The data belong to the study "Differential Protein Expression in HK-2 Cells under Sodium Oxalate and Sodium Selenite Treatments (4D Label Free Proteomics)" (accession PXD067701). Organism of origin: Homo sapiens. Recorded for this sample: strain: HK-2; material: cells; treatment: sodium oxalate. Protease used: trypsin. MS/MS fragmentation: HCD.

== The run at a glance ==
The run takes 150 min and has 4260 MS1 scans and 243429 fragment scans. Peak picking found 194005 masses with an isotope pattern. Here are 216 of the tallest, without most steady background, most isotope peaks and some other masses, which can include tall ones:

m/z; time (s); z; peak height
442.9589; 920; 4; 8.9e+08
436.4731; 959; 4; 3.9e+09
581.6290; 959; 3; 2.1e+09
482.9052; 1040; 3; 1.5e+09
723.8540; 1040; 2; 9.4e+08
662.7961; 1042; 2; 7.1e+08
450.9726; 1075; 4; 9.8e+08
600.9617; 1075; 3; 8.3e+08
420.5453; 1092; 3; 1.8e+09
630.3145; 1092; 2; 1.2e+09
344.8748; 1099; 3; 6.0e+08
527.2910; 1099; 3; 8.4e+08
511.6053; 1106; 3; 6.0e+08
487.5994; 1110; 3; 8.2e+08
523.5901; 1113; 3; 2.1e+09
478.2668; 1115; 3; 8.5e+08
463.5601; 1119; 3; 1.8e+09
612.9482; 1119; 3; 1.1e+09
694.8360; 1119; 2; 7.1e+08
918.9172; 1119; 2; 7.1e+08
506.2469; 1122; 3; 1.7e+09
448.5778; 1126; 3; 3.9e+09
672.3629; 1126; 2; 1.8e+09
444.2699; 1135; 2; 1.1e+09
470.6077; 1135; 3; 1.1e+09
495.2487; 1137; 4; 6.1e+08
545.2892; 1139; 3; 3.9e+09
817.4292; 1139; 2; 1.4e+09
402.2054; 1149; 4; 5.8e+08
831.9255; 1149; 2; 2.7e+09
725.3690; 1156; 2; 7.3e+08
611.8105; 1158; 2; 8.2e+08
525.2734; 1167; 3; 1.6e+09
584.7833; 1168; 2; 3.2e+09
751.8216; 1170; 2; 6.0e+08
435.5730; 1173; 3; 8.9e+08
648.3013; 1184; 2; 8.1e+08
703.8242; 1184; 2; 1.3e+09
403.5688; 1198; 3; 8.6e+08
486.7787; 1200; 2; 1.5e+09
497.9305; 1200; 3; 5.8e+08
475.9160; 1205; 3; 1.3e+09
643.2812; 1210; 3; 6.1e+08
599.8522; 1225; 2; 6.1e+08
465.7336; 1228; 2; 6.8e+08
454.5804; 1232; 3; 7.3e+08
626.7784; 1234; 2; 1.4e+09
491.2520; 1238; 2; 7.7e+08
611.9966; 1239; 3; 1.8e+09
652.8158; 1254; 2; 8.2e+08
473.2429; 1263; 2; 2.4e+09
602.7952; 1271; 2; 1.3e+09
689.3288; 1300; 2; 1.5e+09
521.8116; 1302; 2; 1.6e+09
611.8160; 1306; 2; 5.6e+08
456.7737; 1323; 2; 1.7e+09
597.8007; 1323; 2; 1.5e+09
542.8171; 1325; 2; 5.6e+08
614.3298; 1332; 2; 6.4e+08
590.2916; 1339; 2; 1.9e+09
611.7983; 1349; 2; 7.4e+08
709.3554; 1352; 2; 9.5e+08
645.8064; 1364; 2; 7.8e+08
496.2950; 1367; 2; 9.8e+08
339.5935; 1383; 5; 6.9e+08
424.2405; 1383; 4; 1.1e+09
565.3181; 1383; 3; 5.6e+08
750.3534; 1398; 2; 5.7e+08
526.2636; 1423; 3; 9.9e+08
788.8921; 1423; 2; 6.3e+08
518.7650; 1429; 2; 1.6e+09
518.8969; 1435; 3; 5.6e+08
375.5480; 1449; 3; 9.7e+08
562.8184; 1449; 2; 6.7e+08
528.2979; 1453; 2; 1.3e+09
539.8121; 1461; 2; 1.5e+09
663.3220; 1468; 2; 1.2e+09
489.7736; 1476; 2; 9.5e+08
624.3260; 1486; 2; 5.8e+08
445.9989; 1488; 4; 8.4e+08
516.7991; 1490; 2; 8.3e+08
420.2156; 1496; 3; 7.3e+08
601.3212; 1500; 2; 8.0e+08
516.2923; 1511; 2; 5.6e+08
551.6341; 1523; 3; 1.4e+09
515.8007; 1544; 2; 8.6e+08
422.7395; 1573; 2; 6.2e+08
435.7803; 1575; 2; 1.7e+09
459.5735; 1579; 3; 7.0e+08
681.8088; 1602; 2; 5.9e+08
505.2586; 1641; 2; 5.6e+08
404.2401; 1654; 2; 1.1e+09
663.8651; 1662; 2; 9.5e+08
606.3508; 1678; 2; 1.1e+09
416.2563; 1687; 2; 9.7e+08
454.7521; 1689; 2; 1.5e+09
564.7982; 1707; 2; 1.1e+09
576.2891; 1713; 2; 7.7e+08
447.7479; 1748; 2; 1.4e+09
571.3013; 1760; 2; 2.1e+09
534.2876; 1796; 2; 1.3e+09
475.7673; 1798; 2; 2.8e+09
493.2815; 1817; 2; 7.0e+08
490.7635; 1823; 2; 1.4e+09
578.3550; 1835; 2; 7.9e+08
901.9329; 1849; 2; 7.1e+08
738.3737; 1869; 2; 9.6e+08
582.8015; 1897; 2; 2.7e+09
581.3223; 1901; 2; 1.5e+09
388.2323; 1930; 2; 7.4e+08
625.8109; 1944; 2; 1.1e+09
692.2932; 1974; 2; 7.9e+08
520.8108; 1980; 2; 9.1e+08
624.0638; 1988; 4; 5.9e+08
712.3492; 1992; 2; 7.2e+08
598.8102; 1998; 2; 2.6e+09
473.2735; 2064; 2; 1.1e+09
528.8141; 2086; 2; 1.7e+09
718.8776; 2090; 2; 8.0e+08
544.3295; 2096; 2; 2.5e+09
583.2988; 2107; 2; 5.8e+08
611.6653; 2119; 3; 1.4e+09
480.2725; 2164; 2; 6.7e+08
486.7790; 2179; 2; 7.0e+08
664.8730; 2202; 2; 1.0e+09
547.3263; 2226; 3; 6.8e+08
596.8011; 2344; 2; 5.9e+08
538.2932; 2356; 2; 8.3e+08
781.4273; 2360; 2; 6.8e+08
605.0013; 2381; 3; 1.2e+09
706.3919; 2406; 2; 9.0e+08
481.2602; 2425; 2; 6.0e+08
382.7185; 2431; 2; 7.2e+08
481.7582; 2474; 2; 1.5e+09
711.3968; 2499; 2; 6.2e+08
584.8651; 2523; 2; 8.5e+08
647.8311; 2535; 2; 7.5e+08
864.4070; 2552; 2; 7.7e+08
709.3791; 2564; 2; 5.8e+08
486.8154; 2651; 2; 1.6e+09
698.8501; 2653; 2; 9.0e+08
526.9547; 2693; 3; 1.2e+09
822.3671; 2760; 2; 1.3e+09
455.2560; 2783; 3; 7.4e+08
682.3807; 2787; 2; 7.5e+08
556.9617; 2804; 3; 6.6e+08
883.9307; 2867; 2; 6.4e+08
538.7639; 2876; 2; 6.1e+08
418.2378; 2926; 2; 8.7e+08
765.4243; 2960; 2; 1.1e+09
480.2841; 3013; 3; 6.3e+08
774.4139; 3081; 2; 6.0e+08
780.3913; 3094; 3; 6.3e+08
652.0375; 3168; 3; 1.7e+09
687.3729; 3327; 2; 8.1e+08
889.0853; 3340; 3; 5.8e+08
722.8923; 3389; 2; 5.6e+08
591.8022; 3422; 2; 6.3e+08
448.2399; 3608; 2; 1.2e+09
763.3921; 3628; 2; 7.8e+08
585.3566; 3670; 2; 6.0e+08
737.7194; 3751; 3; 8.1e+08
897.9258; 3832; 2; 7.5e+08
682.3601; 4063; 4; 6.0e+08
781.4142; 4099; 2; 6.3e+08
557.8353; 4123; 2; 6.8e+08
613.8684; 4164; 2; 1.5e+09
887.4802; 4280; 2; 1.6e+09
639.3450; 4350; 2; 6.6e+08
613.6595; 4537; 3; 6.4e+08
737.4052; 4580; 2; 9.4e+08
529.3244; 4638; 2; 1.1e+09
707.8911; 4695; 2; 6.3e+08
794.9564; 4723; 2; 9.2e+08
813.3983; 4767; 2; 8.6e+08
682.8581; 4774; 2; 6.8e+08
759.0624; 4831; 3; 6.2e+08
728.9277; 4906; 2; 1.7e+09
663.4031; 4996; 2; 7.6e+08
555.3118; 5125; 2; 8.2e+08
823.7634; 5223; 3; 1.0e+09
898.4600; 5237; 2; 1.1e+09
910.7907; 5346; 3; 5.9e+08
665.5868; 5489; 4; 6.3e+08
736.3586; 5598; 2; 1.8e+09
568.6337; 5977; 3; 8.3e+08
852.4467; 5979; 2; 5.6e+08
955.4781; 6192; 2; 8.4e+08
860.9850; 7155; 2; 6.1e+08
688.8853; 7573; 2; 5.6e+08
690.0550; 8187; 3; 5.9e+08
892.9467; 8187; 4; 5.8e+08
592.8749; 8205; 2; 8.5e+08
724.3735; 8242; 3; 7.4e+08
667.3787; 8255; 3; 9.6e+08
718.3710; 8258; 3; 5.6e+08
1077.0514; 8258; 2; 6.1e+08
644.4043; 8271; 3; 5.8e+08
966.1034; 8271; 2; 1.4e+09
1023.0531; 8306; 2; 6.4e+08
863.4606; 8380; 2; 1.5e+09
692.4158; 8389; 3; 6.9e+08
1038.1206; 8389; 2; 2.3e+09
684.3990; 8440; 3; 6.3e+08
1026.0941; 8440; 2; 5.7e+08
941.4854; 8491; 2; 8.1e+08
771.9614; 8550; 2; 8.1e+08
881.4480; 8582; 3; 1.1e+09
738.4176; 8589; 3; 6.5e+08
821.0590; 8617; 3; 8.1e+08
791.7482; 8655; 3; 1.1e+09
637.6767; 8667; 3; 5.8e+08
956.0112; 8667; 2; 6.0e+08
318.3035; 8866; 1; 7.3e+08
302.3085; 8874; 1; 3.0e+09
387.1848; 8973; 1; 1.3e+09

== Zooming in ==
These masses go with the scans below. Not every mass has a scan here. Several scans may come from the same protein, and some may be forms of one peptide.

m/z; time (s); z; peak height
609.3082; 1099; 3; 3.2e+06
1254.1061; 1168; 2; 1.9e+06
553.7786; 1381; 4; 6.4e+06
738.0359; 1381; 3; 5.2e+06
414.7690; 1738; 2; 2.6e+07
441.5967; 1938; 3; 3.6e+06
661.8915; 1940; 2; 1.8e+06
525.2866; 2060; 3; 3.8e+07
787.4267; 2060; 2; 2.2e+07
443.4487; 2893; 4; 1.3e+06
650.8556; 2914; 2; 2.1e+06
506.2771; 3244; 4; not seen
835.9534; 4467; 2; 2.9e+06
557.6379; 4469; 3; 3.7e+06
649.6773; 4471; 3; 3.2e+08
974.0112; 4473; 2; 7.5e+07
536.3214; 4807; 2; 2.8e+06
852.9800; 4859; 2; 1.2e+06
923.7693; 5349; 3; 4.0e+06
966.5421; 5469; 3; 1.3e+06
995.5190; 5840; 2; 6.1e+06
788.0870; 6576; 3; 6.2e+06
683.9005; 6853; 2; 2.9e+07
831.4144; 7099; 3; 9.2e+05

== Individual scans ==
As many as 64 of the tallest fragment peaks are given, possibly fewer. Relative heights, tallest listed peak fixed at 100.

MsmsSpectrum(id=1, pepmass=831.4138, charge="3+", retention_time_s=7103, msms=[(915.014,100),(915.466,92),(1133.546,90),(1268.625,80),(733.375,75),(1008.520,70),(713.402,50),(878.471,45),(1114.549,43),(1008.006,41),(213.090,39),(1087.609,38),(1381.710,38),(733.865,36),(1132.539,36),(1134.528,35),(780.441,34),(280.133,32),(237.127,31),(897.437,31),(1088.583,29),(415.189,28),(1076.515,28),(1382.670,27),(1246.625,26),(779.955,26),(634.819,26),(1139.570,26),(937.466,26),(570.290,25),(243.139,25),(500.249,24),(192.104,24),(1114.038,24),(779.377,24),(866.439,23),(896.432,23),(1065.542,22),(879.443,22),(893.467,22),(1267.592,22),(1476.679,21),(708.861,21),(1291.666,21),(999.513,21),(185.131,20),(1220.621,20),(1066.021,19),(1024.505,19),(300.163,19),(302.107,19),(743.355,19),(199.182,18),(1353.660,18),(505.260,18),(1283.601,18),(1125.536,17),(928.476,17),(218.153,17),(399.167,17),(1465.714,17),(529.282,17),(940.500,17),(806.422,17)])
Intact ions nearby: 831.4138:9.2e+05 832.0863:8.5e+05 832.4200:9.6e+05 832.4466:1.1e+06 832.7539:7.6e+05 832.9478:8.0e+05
Ion assignments: none made
Possible peptides: none found

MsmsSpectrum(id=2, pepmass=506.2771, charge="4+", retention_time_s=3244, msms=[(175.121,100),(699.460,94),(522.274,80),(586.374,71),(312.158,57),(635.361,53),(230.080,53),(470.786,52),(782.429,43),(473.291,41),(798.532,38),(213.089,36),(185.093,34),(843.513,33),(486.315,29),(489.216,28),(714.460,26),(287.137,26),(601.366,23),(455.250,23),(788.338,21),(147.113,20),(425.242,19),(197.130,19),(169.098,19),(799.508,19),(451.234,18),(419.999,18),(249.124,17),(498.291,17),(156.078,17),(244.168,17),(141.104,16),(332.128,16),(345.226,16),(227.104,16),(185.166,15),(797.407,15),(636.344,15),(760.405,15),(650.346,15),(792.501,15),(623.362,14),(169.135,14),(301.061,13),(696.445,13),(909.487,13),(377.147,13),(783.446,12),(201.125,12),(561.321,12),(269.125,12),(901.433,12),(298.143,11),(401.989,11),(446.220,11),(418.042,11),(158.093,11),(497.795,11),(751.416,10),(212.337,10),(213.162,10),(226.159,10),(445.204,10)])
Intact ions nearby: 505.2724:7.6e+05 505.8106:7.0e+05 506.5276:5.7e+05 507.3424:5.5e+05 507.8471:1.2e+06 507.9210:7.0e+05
Ion assignments: {"y1": 175.121, "y8++": 455.250, "b7": 788.338, "y5": 623.362, "y8": 909.487, "y10++": 561.321, "b8": 901.433, "y1-NH3": 158.093, "y6": 751.416}
Possible peptides:
- FHPSGDFILVGTQHPTLR, 0.75
- anything else, 0.25

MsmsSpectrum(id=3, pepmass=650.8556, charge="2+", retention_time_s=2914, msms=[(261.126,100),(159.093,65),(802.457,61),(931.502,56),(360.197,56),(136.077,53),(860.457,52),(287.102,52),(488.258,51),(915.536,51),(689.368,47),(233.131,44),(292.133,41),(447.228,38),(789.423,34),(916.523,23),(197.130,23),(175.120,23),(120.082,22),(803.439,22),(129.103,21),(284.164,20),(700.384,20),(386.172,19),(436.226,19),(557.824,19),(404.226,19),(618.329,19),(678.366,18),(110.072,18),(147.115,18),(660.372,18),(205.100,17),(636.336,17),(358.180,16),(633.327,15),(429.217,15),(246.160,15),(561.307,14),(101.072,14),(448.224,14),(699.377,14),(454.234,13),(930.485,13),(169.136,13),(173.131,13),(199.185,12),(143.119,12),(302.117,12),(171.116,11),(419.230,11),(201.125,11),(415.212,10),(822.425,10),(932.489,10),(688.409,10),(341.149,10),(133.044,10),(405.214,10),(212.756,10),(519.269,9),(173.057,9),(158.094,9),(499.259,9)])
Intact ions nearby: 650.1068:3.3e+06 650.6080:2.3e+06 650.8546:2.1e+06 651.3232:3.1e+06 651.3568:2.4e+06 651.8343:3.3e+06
Ion assignments: {"y8": 802.457, "b3": 287.102, "y9": 915.536, "y7": 689.368, "y1": 175.120, "b4": 386.172, "y4": 404.226, "y6": 618.329, "a4": 358.180, "b2": 173.057, "y1-NH3": 158.094, "b5": 499.259}
Possible peptides:
- DGNVLIAVDTAGR, 0.99

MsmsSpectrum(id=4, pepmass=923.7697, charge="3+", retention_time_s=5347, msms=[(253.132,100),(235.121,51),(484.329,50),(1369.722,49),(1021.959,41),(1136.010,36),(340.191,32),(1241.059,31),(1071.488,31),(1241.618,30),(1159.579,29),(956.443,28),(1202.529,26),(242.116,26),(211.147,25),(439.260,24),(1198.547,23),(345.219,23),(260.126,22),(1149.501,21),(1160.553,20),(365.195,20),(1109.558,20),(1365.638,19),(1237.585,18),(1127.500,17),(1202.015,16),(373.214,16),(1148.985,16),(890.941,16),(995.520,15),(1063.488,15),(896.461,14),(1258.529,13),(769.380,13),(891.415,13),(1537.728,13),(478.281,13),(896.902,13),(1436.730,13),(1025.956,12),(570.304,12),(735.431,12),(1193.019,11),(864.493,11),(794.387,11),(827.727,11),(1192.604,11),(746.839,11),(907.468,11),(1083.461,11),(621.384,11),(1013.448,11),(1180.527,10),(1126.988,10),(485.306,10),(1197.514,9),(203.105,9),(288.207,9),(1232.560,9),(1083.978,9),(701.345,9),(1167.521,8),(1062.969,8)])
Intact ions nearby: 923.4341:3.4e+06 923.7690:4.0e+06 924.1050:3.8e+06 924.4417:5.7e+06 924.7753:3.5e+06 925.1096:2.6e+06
Ion assignments: none made
Possible peptides: not identified

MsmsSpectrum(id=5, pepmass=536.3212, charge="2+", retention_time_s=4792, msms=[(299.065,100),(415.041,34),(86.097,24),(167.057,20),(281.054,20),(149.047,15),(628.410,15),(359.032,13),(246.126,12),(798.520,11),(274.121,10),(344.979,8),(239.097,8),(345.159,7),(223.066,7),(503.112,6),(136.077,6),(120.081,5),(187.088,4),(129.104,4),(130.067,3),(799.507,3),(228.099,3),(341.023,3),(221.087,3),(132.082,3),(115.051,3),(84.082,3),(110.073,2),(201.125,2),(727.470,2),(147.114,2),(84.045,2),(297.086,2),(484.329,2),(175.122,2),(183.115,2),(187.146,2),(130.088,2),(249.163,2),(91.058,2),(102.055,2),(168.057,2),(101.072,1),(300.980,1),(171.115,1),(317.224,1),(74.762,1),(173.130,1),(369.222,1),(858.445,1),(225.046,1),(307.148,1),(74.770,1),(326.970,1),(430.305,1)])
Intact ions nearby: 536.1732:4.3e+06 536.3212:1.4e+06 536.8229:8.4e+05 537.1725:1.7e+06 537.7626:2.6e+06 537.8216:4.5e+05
Ion assignments: {"imm L/I": 86.097, "y6": 628.410, "a2": 246.126, "y8": 798.520, "b2": 274.121, "b3": 345.159, "y1-H2O": 129.104, "imm K-NH3": 84.082, "y7": 727.470, "y1": 147.114, "y1-NH3": 130.088, "y3": 317.224, "y4": 430.305}
Possible peptides:
- SWAVPTLGLK, 0.99

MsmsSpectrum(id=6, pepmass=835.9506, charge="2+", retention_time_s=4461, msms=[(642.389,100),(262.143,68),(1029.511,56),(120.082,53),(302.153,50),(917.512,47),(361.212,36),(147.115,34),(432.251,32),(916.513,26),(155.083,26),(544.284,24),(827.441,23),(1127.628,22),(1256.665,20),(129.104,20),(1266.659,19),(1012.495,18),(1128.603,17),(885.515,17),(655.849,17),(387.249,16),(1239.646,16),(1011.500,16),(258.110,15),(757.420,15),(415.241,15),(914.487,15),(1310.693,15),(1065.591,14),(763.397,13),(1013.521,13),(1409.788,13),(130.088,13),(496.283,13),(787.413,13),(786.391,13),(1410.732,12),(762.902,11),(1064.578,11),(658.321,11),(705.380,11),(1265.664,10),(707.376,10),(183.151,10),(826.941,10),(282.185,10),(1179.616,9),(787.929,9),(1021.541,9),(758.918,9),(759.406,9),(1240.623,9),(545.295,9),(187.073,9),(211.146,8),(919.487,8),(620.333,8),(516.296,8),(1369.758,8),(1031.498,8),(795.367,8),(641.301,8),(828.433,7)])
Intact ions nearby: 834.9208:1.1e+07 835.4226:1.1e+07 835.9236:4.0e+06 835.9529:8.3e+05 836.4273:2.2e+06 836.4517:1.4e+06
Ion assignments: {"y6": 642.389, "y2": 262.143, "b9": 1029.511, "imm F": 120.082, "b3": 302.153, "y3": 361.212, "y1": 147.115, "y4": 432.251, "b2": 155.083, "b5": 544.284, "prec-NH3++": 827.441, "y10": 1127.628, "y11": 1256.665, "y1-H2O": 129.104, "b9-NH3": 1012.495, "y8": 885.515, "b12++": 655.849, "b11": 1239.646, "b9-H2O": 1011.500, "y7": 757.420, "b4": 415.241, "b8": 914.487, "b12": 1310.693, "b14++ 13C": 763.397, "y1-NH3": 130.088, "int. PLAVD": 496.283, "b7": 786.391, "b14++": 762.902, "b6": 658.321, "b13++": 705.380, "int. PL-CO": 183.151, "prec-H2O++": 826.941, "int. PLA": 282.185, "y13++": 758.918, "int. PL": 211.146, "b11++": 620.333, "y12": 1369.758, "b6-NH3": 641.301}
Possible peptides:
- PGFLENQKDPLAVDK, 0.99

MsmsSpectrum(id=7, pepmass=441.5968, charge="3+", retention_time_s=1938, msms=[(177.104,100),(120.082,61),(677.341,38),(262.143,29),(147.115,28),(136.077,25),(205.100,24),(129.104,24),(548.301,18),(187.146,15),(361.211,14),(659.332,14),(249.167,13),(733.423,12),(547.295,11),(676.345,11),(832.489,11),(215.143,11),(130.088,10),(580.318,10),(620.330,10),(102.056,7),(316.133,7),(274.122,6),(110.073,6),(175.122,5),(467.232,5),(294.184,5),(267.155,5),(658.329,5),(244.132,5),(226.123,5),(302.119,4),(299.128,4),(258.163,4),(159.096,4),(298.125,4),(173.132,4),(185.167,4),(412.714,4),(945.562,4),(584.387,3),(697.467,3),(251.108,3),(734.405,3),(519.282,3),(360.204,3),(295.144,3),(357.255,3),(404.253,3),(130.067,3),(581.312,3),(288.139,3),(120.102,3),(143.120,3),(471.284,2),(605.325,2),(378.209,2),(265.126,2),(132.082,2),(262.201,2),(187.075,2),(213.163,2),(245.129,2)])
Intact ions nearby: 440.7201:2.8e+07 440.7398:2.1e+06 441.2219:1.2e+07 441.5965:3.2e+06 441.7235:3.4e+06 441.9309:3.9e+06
Ion assignments: {"y1": 147.115, "imm Y": 136.077, "y1-H2O": 129.104, "a2": 249.167, "y6": 733.423, "y7": 832.489, "y1-NH3": 130.088, "b10-NH3++": 580.318, "y5": 620.330, "imm E": 102.056, "y8": 945.562, "y4": 519.282, "y3": 404.253, "y2-NH3++": 130.067, "b3": 378.209}
Possible peptides:
- LYTLVITDKEK, 0.99

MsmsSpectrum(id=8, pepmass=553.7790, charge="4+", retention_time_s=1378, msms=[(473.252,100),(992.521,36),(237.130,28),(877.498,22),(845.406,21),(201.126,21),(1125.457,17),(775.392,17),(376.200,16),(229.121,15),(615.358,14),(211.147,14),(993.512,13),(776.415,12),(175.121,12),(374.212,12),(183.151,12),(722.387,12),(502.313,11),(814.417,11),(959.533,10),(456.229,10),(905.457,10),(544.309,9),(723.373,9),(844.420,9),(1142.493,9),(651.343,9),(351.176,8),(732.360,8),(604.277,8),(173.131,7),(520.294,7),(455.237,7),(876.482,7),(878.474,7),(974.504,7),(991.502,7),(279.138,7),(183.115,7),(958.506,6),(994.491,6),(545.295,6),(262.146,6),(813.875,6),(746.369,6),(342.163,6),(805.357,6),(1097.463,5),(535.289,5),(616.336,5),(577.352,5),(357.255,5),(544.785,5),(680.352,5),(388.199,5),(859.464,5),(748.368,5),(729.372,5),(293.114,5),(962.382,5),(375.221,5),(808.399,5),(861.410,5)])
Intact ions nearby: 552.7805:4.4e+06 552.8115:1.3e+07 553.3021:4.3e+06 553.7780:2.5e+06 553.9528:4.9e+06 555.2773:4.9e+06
Ion assignments: {"y4": 473.252, "y4++": 237.130, "b10": 1125.457, "y3": 376.200, "y1": 175.121, "int. PLY": 374.212, "y8": 959.533, "y4-NH3": 456.229, "y9++": 544.309, "y6-NH3": 732.360, "y4-H2O": 455.237, "b14++": 813.875, "b14-NH3++": 805.357, "a10": 1097.463, "b9": 962.382, "b15-H2O++": 861.410}
Possible peptides:
- GSFHC[+57.0215]TNTGYKPLYIPSNR, 0.90

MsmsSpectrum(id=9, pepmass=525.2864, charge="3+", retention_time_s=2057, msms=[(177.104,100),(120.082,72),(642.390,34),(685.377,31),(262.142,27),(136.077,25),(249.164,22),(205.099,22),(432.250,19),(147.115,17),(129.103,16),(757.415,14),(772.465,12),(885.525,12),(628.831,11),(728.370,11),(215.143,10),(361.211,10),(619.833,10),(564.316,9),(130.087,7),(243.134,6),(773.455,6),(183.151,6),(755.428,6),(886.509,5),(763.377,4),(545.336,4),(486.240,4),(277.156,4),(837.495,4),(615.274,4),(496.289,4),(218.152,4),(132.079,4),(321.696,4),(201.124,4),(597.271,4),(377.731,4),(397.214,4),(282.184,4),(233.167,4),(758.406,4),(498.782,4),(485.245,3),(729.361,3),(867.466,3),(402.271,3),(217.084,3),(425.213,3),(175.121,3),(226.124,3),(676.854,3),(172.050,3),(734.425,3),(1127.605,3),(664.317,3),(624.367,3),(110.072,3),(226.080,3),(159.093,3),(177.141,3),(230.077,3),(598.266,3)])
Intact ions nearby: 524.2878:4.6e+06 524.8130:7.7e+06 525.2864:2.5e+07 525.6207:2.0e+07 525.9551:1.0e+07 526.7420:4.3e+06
Against scan 6, this peptide measures about 97.05 Da lighter. Recurring here: scan 6's y1, y2, y3, y4, y6, y7, y8 and y10. Moved by the same mass: that scan's b3 to 205.099 (b2 here).
Ion assignments: {"a2": 177.104, "imm F": 120.082, "y6": 642.390, "y12++": 685.377, "y2": 262.142, "b2": 205.099, "y4": 432.250, "y1": 147.115, "y1-H2O": 129.103, "y7": 757.415, "y8": 885.525, "y11++": 628.831, "int. LE-CO": 215.143, "y3": 361.211, "y11-H2O++": 619.833, "y10++": 564.316, "y1-NH3": 130.087, "int. LE": 243.134, "y5": 545.336, "y6++": 321.696, "int. DPLA": 397.214, "int. PLA": 282.184, "y9-NH3++": 498.782, "y12-NH3++": 676.854, "y10": 1127.605}
Possible peptides:
- GFLENQKDPLAVDK, 0.99

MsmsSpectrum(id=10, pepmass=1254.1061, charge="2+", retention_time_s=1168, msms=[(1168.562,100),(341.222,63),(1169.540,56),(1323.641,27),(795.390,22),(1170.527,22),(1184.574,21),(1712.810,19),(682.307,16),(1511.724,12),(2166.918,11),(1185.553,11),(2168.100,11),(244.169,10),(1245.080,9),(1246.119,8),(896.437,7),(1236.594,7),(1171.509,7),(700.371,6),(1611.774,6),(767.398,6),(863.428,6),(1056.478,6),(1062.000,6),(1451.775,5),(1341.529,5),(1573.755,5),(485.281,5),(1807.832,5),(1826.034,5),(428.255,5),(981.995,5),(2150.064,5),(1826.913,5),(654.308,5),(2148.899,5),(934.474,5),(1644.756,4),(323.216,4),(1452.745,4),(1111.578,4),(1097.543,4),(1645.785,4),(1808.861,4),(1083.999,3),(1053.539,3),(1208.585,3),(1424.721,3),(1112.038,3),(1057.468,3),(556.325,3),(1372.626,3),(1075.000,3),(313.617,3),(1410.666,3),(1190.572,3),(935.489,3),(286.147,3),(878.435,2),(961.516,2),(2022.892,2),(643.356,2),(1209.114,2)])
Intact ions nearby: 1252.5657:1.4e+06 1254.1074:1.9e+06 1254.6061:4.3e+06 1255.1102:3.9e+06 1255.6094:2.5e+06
Ion assignments: {"y3": 341.222, "y13": 1323.641, "b7": 795.390, "b10": 1184.574, "y16": 1712.810, "b6": 682.307, "y2": 244.169, "prec-H2O++": 1245.080, "b8": 896.437, "y8": 700.371, "y15": 1611.774, "a7": 767.398, "y9": 863.428, "b9": 1056.478, "y19++": 1062.000, "b13": 1573.755, "y5": 485.281, "b15": 1807.832, "y4": 428.255, "y18++": 981.995, "a6": 654.308, "y10": 934.474, "b14": 1644.756, "y11": 1097.543, "y17-NH3": 1808.861, "b20++": 1083.999, "y12-H2O": 1208.585, "y6": 556.325, "b20-H2O++": 1075.000, "b12": 1410.666, "b3": 286.147, "b8-H2O": 878.435, "b18": 2022.892, "y7": 643.356}
Possible peptides:
- VGEVC[+57.0215]HITC[+57.0215]KPEYAYGSAGSPPK, 0.99

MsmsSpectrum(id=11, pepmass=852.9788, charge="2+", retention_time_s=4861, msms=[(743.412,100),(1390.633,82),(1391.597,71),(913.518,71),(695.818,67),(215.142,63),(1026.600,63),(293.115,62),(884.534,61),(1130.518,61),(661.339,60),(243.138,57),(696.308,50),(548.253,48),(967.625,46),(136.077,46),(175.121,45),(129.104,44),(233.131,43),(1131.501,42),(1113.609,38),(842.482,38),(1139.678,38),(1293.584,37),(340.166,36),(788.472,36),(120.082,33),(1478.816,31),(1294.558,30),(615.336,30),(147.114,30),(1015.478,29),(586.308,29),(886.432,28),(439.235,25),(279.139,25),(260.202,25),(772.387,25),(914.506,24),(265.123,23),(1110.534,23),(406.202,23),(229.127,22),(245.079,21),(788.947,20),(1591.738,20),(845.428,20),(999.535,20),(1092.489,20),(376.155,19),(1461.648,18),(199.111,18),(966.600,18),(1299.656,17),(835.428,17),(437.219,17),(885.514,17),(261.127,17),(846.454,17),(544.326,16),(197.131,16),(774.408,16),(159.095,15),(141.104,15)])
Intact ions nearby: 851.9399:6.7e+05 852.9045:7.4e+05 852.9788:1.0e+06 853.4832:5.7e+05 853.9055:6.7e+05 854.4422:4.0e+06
Ion assignments: {"y7": 743.412, "y9": 913.518, "y10": 1026.600, "b7-H2O": 661.339, "b6-H2O": 548.253, "y1": 175.121, "b12-NH3": 1113.609, "y8": 842.482, "y11": 1139.678, "int. PGGQ": 340.166, "a2": 199.111, "int. PPGGQ": 437.219, "b9-NH3": 846.454, "b8-H2O": 774.408}
Possible peptides:
- EPPGGQLLAVPAVSVDR, 0.90
Likely co-fragmented peptide: ELAPYDENWFYTR, charge 2, m/z 852.40; its peaks: b2 243.138, y3 439.235, y5 772.387, y6 886.432, y7 1015.478, y11 1461.648

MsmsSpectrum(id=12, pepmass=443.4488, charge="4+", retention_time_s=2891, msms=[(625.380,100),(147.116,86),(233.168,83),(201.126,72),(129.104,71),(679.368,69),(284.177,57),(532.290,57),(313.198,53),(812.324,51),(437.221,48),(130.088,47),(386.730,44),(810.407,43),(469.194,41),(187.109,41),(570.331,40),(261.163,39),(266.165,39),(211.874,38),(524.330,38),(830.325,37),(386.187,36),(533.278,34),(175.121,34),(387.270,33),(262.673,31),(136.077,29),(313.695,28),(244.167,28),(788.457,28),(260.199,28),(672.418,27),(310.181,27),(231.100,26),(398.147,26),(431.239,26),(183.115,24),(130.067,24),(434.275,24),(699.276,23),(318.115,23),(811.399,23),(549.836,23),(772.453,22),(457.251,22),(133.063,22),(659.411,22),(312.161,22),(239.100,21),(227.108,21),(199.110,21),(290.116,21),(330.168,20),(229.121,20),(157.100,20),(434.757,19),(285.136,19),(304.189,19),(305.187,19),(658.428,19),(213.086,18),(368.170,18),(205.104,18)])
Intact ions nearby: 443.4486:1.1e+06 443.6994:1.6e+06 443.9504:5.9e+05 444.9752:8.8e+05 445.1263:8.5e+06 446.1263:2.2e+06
Ion assignments: {"y1": 147.116, "y1-H2O": 129.104, "y5": 679.368, "y2": 284.177, "y4": 532.290, "b7-H2O": 812.324, "y1-NH3": 130.088, "y6": 810.407, "b4": 469.194, "y2-H2O": 266.165, "b7": 830.325, "b3": 398.147, "y3": 431.239}
Possible peptides:
- MEHAMETMMFTFHK, 0.99

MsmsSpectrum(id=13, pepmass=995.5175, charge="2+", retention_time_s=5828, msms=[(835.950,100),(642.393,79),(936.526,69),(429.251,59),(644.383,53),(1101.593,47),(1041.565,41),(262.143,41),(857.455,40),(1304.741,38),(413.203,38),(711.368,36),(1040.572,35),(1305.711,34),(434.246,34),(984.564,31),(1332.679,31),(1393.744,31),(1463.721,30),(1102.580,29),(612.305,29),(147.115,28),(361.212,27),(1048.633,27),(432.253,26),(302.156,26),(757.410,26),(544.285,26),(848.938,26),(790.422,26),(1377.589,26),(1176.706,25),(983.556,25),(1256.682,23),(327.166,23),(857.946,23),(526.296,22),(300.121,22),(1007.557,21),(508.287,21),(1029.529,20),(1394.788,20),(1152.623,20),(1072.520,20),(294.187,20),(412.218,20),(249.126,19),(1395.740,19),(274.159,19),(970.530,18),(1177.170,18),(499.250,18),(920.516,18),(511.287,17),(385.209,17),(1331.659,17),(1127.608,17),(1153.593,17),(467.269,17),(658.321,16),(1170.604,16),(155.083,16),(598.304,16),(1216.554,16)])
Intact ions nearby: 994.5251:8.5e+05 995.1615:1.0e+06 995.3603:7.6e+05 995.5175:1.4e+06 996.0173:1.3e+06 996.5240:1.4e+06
Against scan 6, the neutral mass is about 319.13 Da heavier. The peaks in common include scan 6's y1, y2, y3, y4, y6, y7, y10 and y11.
Ion assignments: {"y15++": 835.950, "y6": 642.393, "y2": 262.143, "y1": 147.115, "y3": 361.212, "y4": 432.253, "int. FPG": 302.156, "y7": 757.410, "int. PGFLE": 544.285, "y11": 1256.682, "y10": 1127.608, "b10-NH3": 1216.554}
Possible peptides:
- [+43.0058]-EFPGFLENQKDPLAVDK, 0.60
- EFPGFLENQK[+43.0058]DPLAVDK, 0.10
- anything else, 0.30

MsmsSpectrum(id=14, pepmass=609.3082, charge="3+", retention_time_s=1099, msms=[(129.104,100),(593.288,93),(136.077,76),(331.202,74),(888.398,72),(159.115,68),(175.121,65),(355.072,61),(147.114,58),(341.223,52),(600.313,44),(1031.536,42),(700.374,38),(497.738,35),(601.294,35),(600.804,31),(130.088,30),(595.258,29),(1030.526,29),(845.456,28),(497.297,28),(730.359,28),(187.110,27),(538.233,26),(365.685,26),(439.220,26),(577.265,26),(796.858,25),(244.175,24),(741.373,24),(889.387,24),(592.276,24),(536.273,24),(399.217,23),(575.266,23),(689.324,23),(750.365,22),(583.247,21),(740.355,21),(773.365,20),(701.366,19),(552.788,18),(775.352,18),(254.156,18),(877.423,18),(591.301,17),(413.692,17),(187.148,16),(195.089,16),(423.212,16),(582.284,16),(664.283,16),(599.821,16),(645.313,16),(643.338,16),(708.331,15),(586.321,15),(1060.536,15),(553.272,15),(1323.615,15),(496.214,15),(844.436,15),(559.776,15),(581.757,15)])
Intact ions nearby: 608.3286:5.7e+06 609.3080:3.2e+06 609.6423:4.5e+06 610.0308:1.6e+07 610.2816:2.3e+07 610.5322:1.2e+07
Relative to scan 10, this peptide measures about 681.29 Da lighter. Shared peaks include scan 10's y3, y8 and y13.
Ion assignments: {"y1-H2O": 129.104, "imm Y": 136.077, "y1": 147.114, "y3": 341.223, "b5": 600.313, "y8": 700.374, "y1-NH3": 130.088, "b10++": 592.276, "a2": 187.148, "y9-H2O++": 423.212, "y7": 643.338, "y13": 1323.615}
Possible peptides:
- ITC[+57.0215]KPEYAYGSAGSPPK, 0.60
- anything else, 0.40

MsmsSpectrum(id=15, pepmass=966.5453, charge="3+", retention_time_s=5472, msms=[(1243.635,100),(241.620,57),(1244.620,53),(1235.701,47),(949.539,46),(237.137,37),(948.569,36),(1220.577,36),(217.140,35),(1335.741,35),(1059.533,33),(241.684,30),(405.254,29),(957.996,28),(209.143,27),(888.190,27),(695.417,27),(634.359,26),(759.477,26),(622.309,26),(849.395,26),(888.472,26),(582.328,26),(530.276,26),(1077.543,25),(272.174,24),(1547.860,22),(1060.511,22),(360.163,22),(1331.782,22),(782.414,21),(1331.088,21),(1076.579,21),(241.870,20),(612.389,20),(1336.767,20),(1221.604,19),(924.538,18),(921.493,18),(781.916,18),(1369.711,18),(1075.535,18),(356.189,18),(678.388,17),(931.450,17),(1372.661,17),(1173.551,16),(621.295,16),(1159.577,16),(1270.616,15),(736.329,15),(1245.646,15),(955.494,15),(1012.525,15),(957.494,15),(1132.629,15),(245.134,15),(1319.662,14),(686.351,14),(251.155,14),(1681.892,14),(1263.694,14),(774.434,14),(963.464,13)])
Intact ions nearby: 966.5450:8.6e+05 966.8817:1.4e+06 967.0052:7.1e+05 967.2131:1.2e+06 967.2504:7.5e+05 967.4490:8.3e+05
Ion assignments: {"b2": 237.137, "a2": 209.143, "y6": 634.359, "y15": 1547.860, "b14++ 13C": 782.414, "b14++": 781.916, "b3-H2O": 356.189, "b17++": 955.494, "b21++": 1132.629, "y15++": 774.434}
Possible peptides:
- HVHQIDAVLLSHPDPLHLGALPYAVGK, 0.60
- anything else, 0.40

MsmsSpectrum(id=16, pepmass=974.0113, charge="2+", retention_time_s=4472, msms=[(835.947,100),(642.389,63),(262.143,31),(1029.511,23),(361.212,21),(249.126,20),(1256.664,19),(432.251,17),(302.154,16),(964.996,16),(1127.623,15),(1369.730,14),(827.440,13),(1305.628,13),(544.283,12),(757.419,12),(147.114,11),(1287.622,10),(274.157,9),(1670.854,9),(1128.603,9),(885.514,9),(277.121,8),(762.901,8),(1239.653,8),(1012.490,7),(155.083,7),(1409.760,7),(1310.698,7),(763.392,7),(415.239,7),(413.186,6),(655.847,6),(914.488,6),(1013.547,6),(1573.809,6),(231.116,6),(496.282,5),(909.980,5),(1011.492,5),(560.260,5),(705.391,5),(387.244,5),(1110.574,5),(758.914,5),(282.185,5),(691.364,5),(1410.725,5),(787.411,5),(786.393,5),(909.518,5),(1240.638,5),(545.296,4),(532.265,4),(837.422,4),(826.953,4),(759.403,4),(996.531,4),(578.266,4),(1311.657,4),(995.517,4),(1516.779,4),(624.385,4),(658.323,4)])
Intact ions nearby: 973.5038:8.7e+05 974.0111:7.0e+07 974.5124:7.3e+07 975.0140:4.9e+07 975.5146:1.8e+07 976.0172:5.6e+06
Compared with scan 6, this peptide measures about 276.12 Da heavier. The peaks in common include scan 6's y4, y6, y7, y8, y10, y11, y12 and y13++. Moved by the same mass: scan 6's b3 to 578.266 (b5 here), b9 to 1305.628 (b11 here).
Ion assignments: {"y15++": 835.947, "y6": 642.389, "y2": 262.143, "y3": 361.212, "a2": 249.126, "y11": 1256.664, "y4": 432.251, "int. FPG": 302.154, "prec-H2O++": 964.996, "y10": 1127.623, "y12": 1369.730, "y15-NH3++": 827.440, "b11": 1305.628, "int. PGFLE": 544.283, "y7": 757.419, "y1": 147.114, "b11-H2O": 1287.622, "y8": 885.514, "b2": 277.121, "y11-NH3": 1239.653, "int. PG": 155.083, "int. PGFL": 415.239, "b4-H2O": 413.186, "int. PLAVD": 496.282, "b5-H2O": 560.260, "y10-NH3": 1110.574, "y13++": 758.914, "int. PLA": 282.185, "y14++": 787.411, "y15-H2O++": 826.953, "y9-NH3": 996.531, "b5": 578.266, "y6-H2O": 624.385, "int. PGFLEN": 658.323}
Possible peptides:
- EFPGFLENQKDPLAVDK, 0.99

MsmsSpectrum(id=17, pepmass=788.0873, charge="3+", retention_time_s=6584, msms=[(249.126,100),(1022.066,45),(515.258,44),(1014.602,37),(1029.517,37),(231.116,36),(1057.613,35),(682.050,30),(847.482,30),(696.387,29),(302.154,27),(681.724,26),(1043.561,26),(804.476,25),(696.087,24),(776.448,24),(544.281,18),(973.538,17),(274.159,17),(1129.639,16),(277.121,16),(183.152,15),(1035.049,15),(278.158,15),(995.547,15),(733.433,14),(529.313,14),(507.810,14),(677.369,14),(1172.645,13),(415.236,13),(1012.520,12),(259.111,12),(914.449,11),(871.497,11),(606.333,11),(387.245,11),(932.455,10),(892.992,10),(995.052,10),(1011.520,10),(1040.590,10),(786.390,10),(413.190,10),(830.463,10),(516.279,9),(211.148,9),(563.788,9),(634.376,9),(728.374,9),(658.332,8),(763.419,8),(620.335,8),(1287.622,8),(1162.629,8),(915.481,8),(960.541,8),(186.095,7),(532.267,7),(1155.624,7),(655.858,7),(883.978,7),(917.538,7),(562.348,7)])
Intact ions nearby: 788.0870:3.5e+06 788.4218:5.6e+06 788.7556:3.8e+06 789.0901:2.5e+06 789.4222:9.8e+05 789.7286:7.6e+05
Relative to scan 16, this peptide measures about 415.23 Da heavier. The peaks in common include scan 16's b2. Moved by the same mass: that scan's y1 to 562.348 (y4 here), y2 to 677.369 (y5 here), y3 to 776.448 (y6 here), y4 to 847.482 (y7 here), y6 to 1057.613 (y9 here).
Ion assignments: {"a2": 249.126, "y9": 1057.613, "y7": 847.482, "int. FPG": 302.154, "y18++": 1043.561, "y6": 776.448, "int. PGFLE": 544.281, "b2": 277.121, "y18-NH3++": 1035.049, "y2": 278.158, "y17++ 13C": 995.547, "y9++": 529.313, "y5": 677.369, "y10": 1172.645, "y7-H2O++": 415.236, "b2-H2O": 259.111, "y15++": 892.992, "y17++": 995.052, "y9-NH3": 1040.590, "b4-H2O": 413.190, "y7-NH3": 830.463, "y13-NH3++": 763.419, "b11-H2O": 1287.622, "y8": 960.541, "y10-NH3": 1155.624, "y15-H2O++": 883.978, "y4": 562.348}
Possible peptides:
- EFPGFLENQKDPLAVDK[+43.0058]IMK, 0.90

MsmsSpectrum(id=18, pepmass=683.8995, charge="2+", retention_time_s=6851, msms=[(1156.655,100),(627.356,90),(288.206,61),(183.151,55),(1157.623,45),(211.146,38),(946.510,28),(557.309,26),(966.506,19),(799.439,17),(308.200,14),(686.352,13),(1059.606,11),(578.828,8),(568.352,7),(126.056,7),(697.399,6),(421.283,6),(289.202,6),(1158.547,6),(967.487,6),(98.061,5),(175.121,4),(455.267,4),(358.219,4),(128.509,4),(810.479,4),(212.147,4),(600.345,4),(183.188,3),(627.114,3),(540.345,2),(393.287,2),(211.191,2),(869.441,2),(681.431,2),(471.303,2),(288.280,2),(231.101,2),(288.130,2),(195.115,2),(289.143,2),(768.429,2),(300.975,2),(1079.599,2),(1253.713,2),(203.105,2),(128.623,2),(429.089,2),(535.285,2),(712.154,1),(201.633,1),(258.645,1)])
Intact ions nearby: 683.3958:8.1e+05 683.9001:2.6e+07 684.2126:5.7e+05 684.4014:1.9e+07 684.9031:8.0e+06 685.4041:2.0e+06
Ion assignments: {"y10": 1156.655, "y11++": 627.356, "y2": 288.206, "a2": 183.151, "b2": 211.146, "y8": 946.510, "y5": 557.309, "y7": 799.439, "b3": 308.200, "y6": 686.352, "y9": 1059.606, "y10++": 578.828, "b5": 568.352, "int. PPLFLE": 697.399, "b4": 421.283, "y1": 175.121, "int. PPLF": 455.267, "int. PLF": 358.219, "b7": 810.479, "b2 13C": 212.147, "int. PLFLE": 600.345, "a4": 393.287, "int. PLFL": 471.303, "int. PP": 195.115, "b10": 1079.599, "y11": 1253.713}
Possible peptides:
- LPPLFLEPGDLR, 0.99

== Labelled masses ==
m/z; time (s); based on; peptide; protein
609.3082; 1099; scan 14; ITC[+57.0215]KPEYAYGSAGSPPK (uncertain); FKBP4, if the peptide is right
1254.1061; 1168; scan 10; VGEVC[+57.0215]HITC[+57.0215]KPEYAYGSAGSPPK; FKBP4
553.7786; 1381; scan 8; GSFHC[+57.0215]TNTGYKPLYIPSNR; PRKCSH
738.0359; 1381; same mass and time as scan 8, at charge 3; GSFHC[+57.0215]TNTGYKPLYIPSNR; PRKCSH
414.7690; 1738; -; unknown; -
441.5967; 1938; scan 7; LYTLVITDKEK; RPL38
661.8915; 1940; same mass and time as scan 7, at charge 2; LYTLVITDKEK; RPL38
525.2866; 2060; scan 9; GFLENQKDPLAVDK; S100A10
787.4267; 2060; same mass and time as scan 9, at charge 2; GFLENQKDPLAVDK; S100A10
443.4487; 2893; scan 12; MEHAMETMMFTFHK; S100A10
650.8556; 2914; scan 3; DGNVLIAVDTAGR; CPSF2
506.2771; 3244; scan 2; FHPSGDFILVGTQHPTLR (uncertain); CSTF1, if the peptide is right
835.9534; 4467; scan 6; PGFLENQKDPLAVDK; S100A10
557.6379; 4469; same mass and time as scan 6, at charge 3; PGFLENQKDPLAVDK; S100A10
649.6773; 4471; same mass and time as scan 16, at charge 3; EFPGFLENQKDPLAVDK; S100A10
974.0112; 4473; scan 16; EFPGFLENQKDPLAVDK; S100A10
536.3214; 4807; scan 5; SWAVPTLGLK; MT-CO2
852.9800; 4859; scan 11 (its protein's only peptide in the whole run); EPPGGQLLAVPAVSVDR; CACUL1 (rests on one peptide)
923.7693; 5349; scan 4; unknown; -
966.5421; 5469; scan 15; HVHQIDAVLLSHPDPLHLGALPYAVGK (uncertain); CPSF2, if the peptide is right
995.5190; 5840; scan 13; [+43.0058]-EFPGFLENQKDPLAVDK (uncertain); S100A10, if the peptide is right
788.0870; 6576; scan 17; EFPGFLENQKDPLAVDK[+43.0058]IMK; S100A10
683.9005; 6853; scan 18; LPPLFLEPGDLR; MT-CO2
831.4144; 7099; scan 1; unknown; -

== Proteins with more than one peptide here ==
- Scans 5 and 18: 2 peptides of Cytochrome c oxidase subunit 2 (MT-CO2, P00403). These scans cover residues 123-134 and 162-171 of its 227 residues.
- Scans 6, 9, 12, 16 and 17: 5 peptides of Protein S100-A10 (S100A10, P60903). These scans cover residues 5-18 and 38-57 of its 97 residues. Scan 13 may belong here too.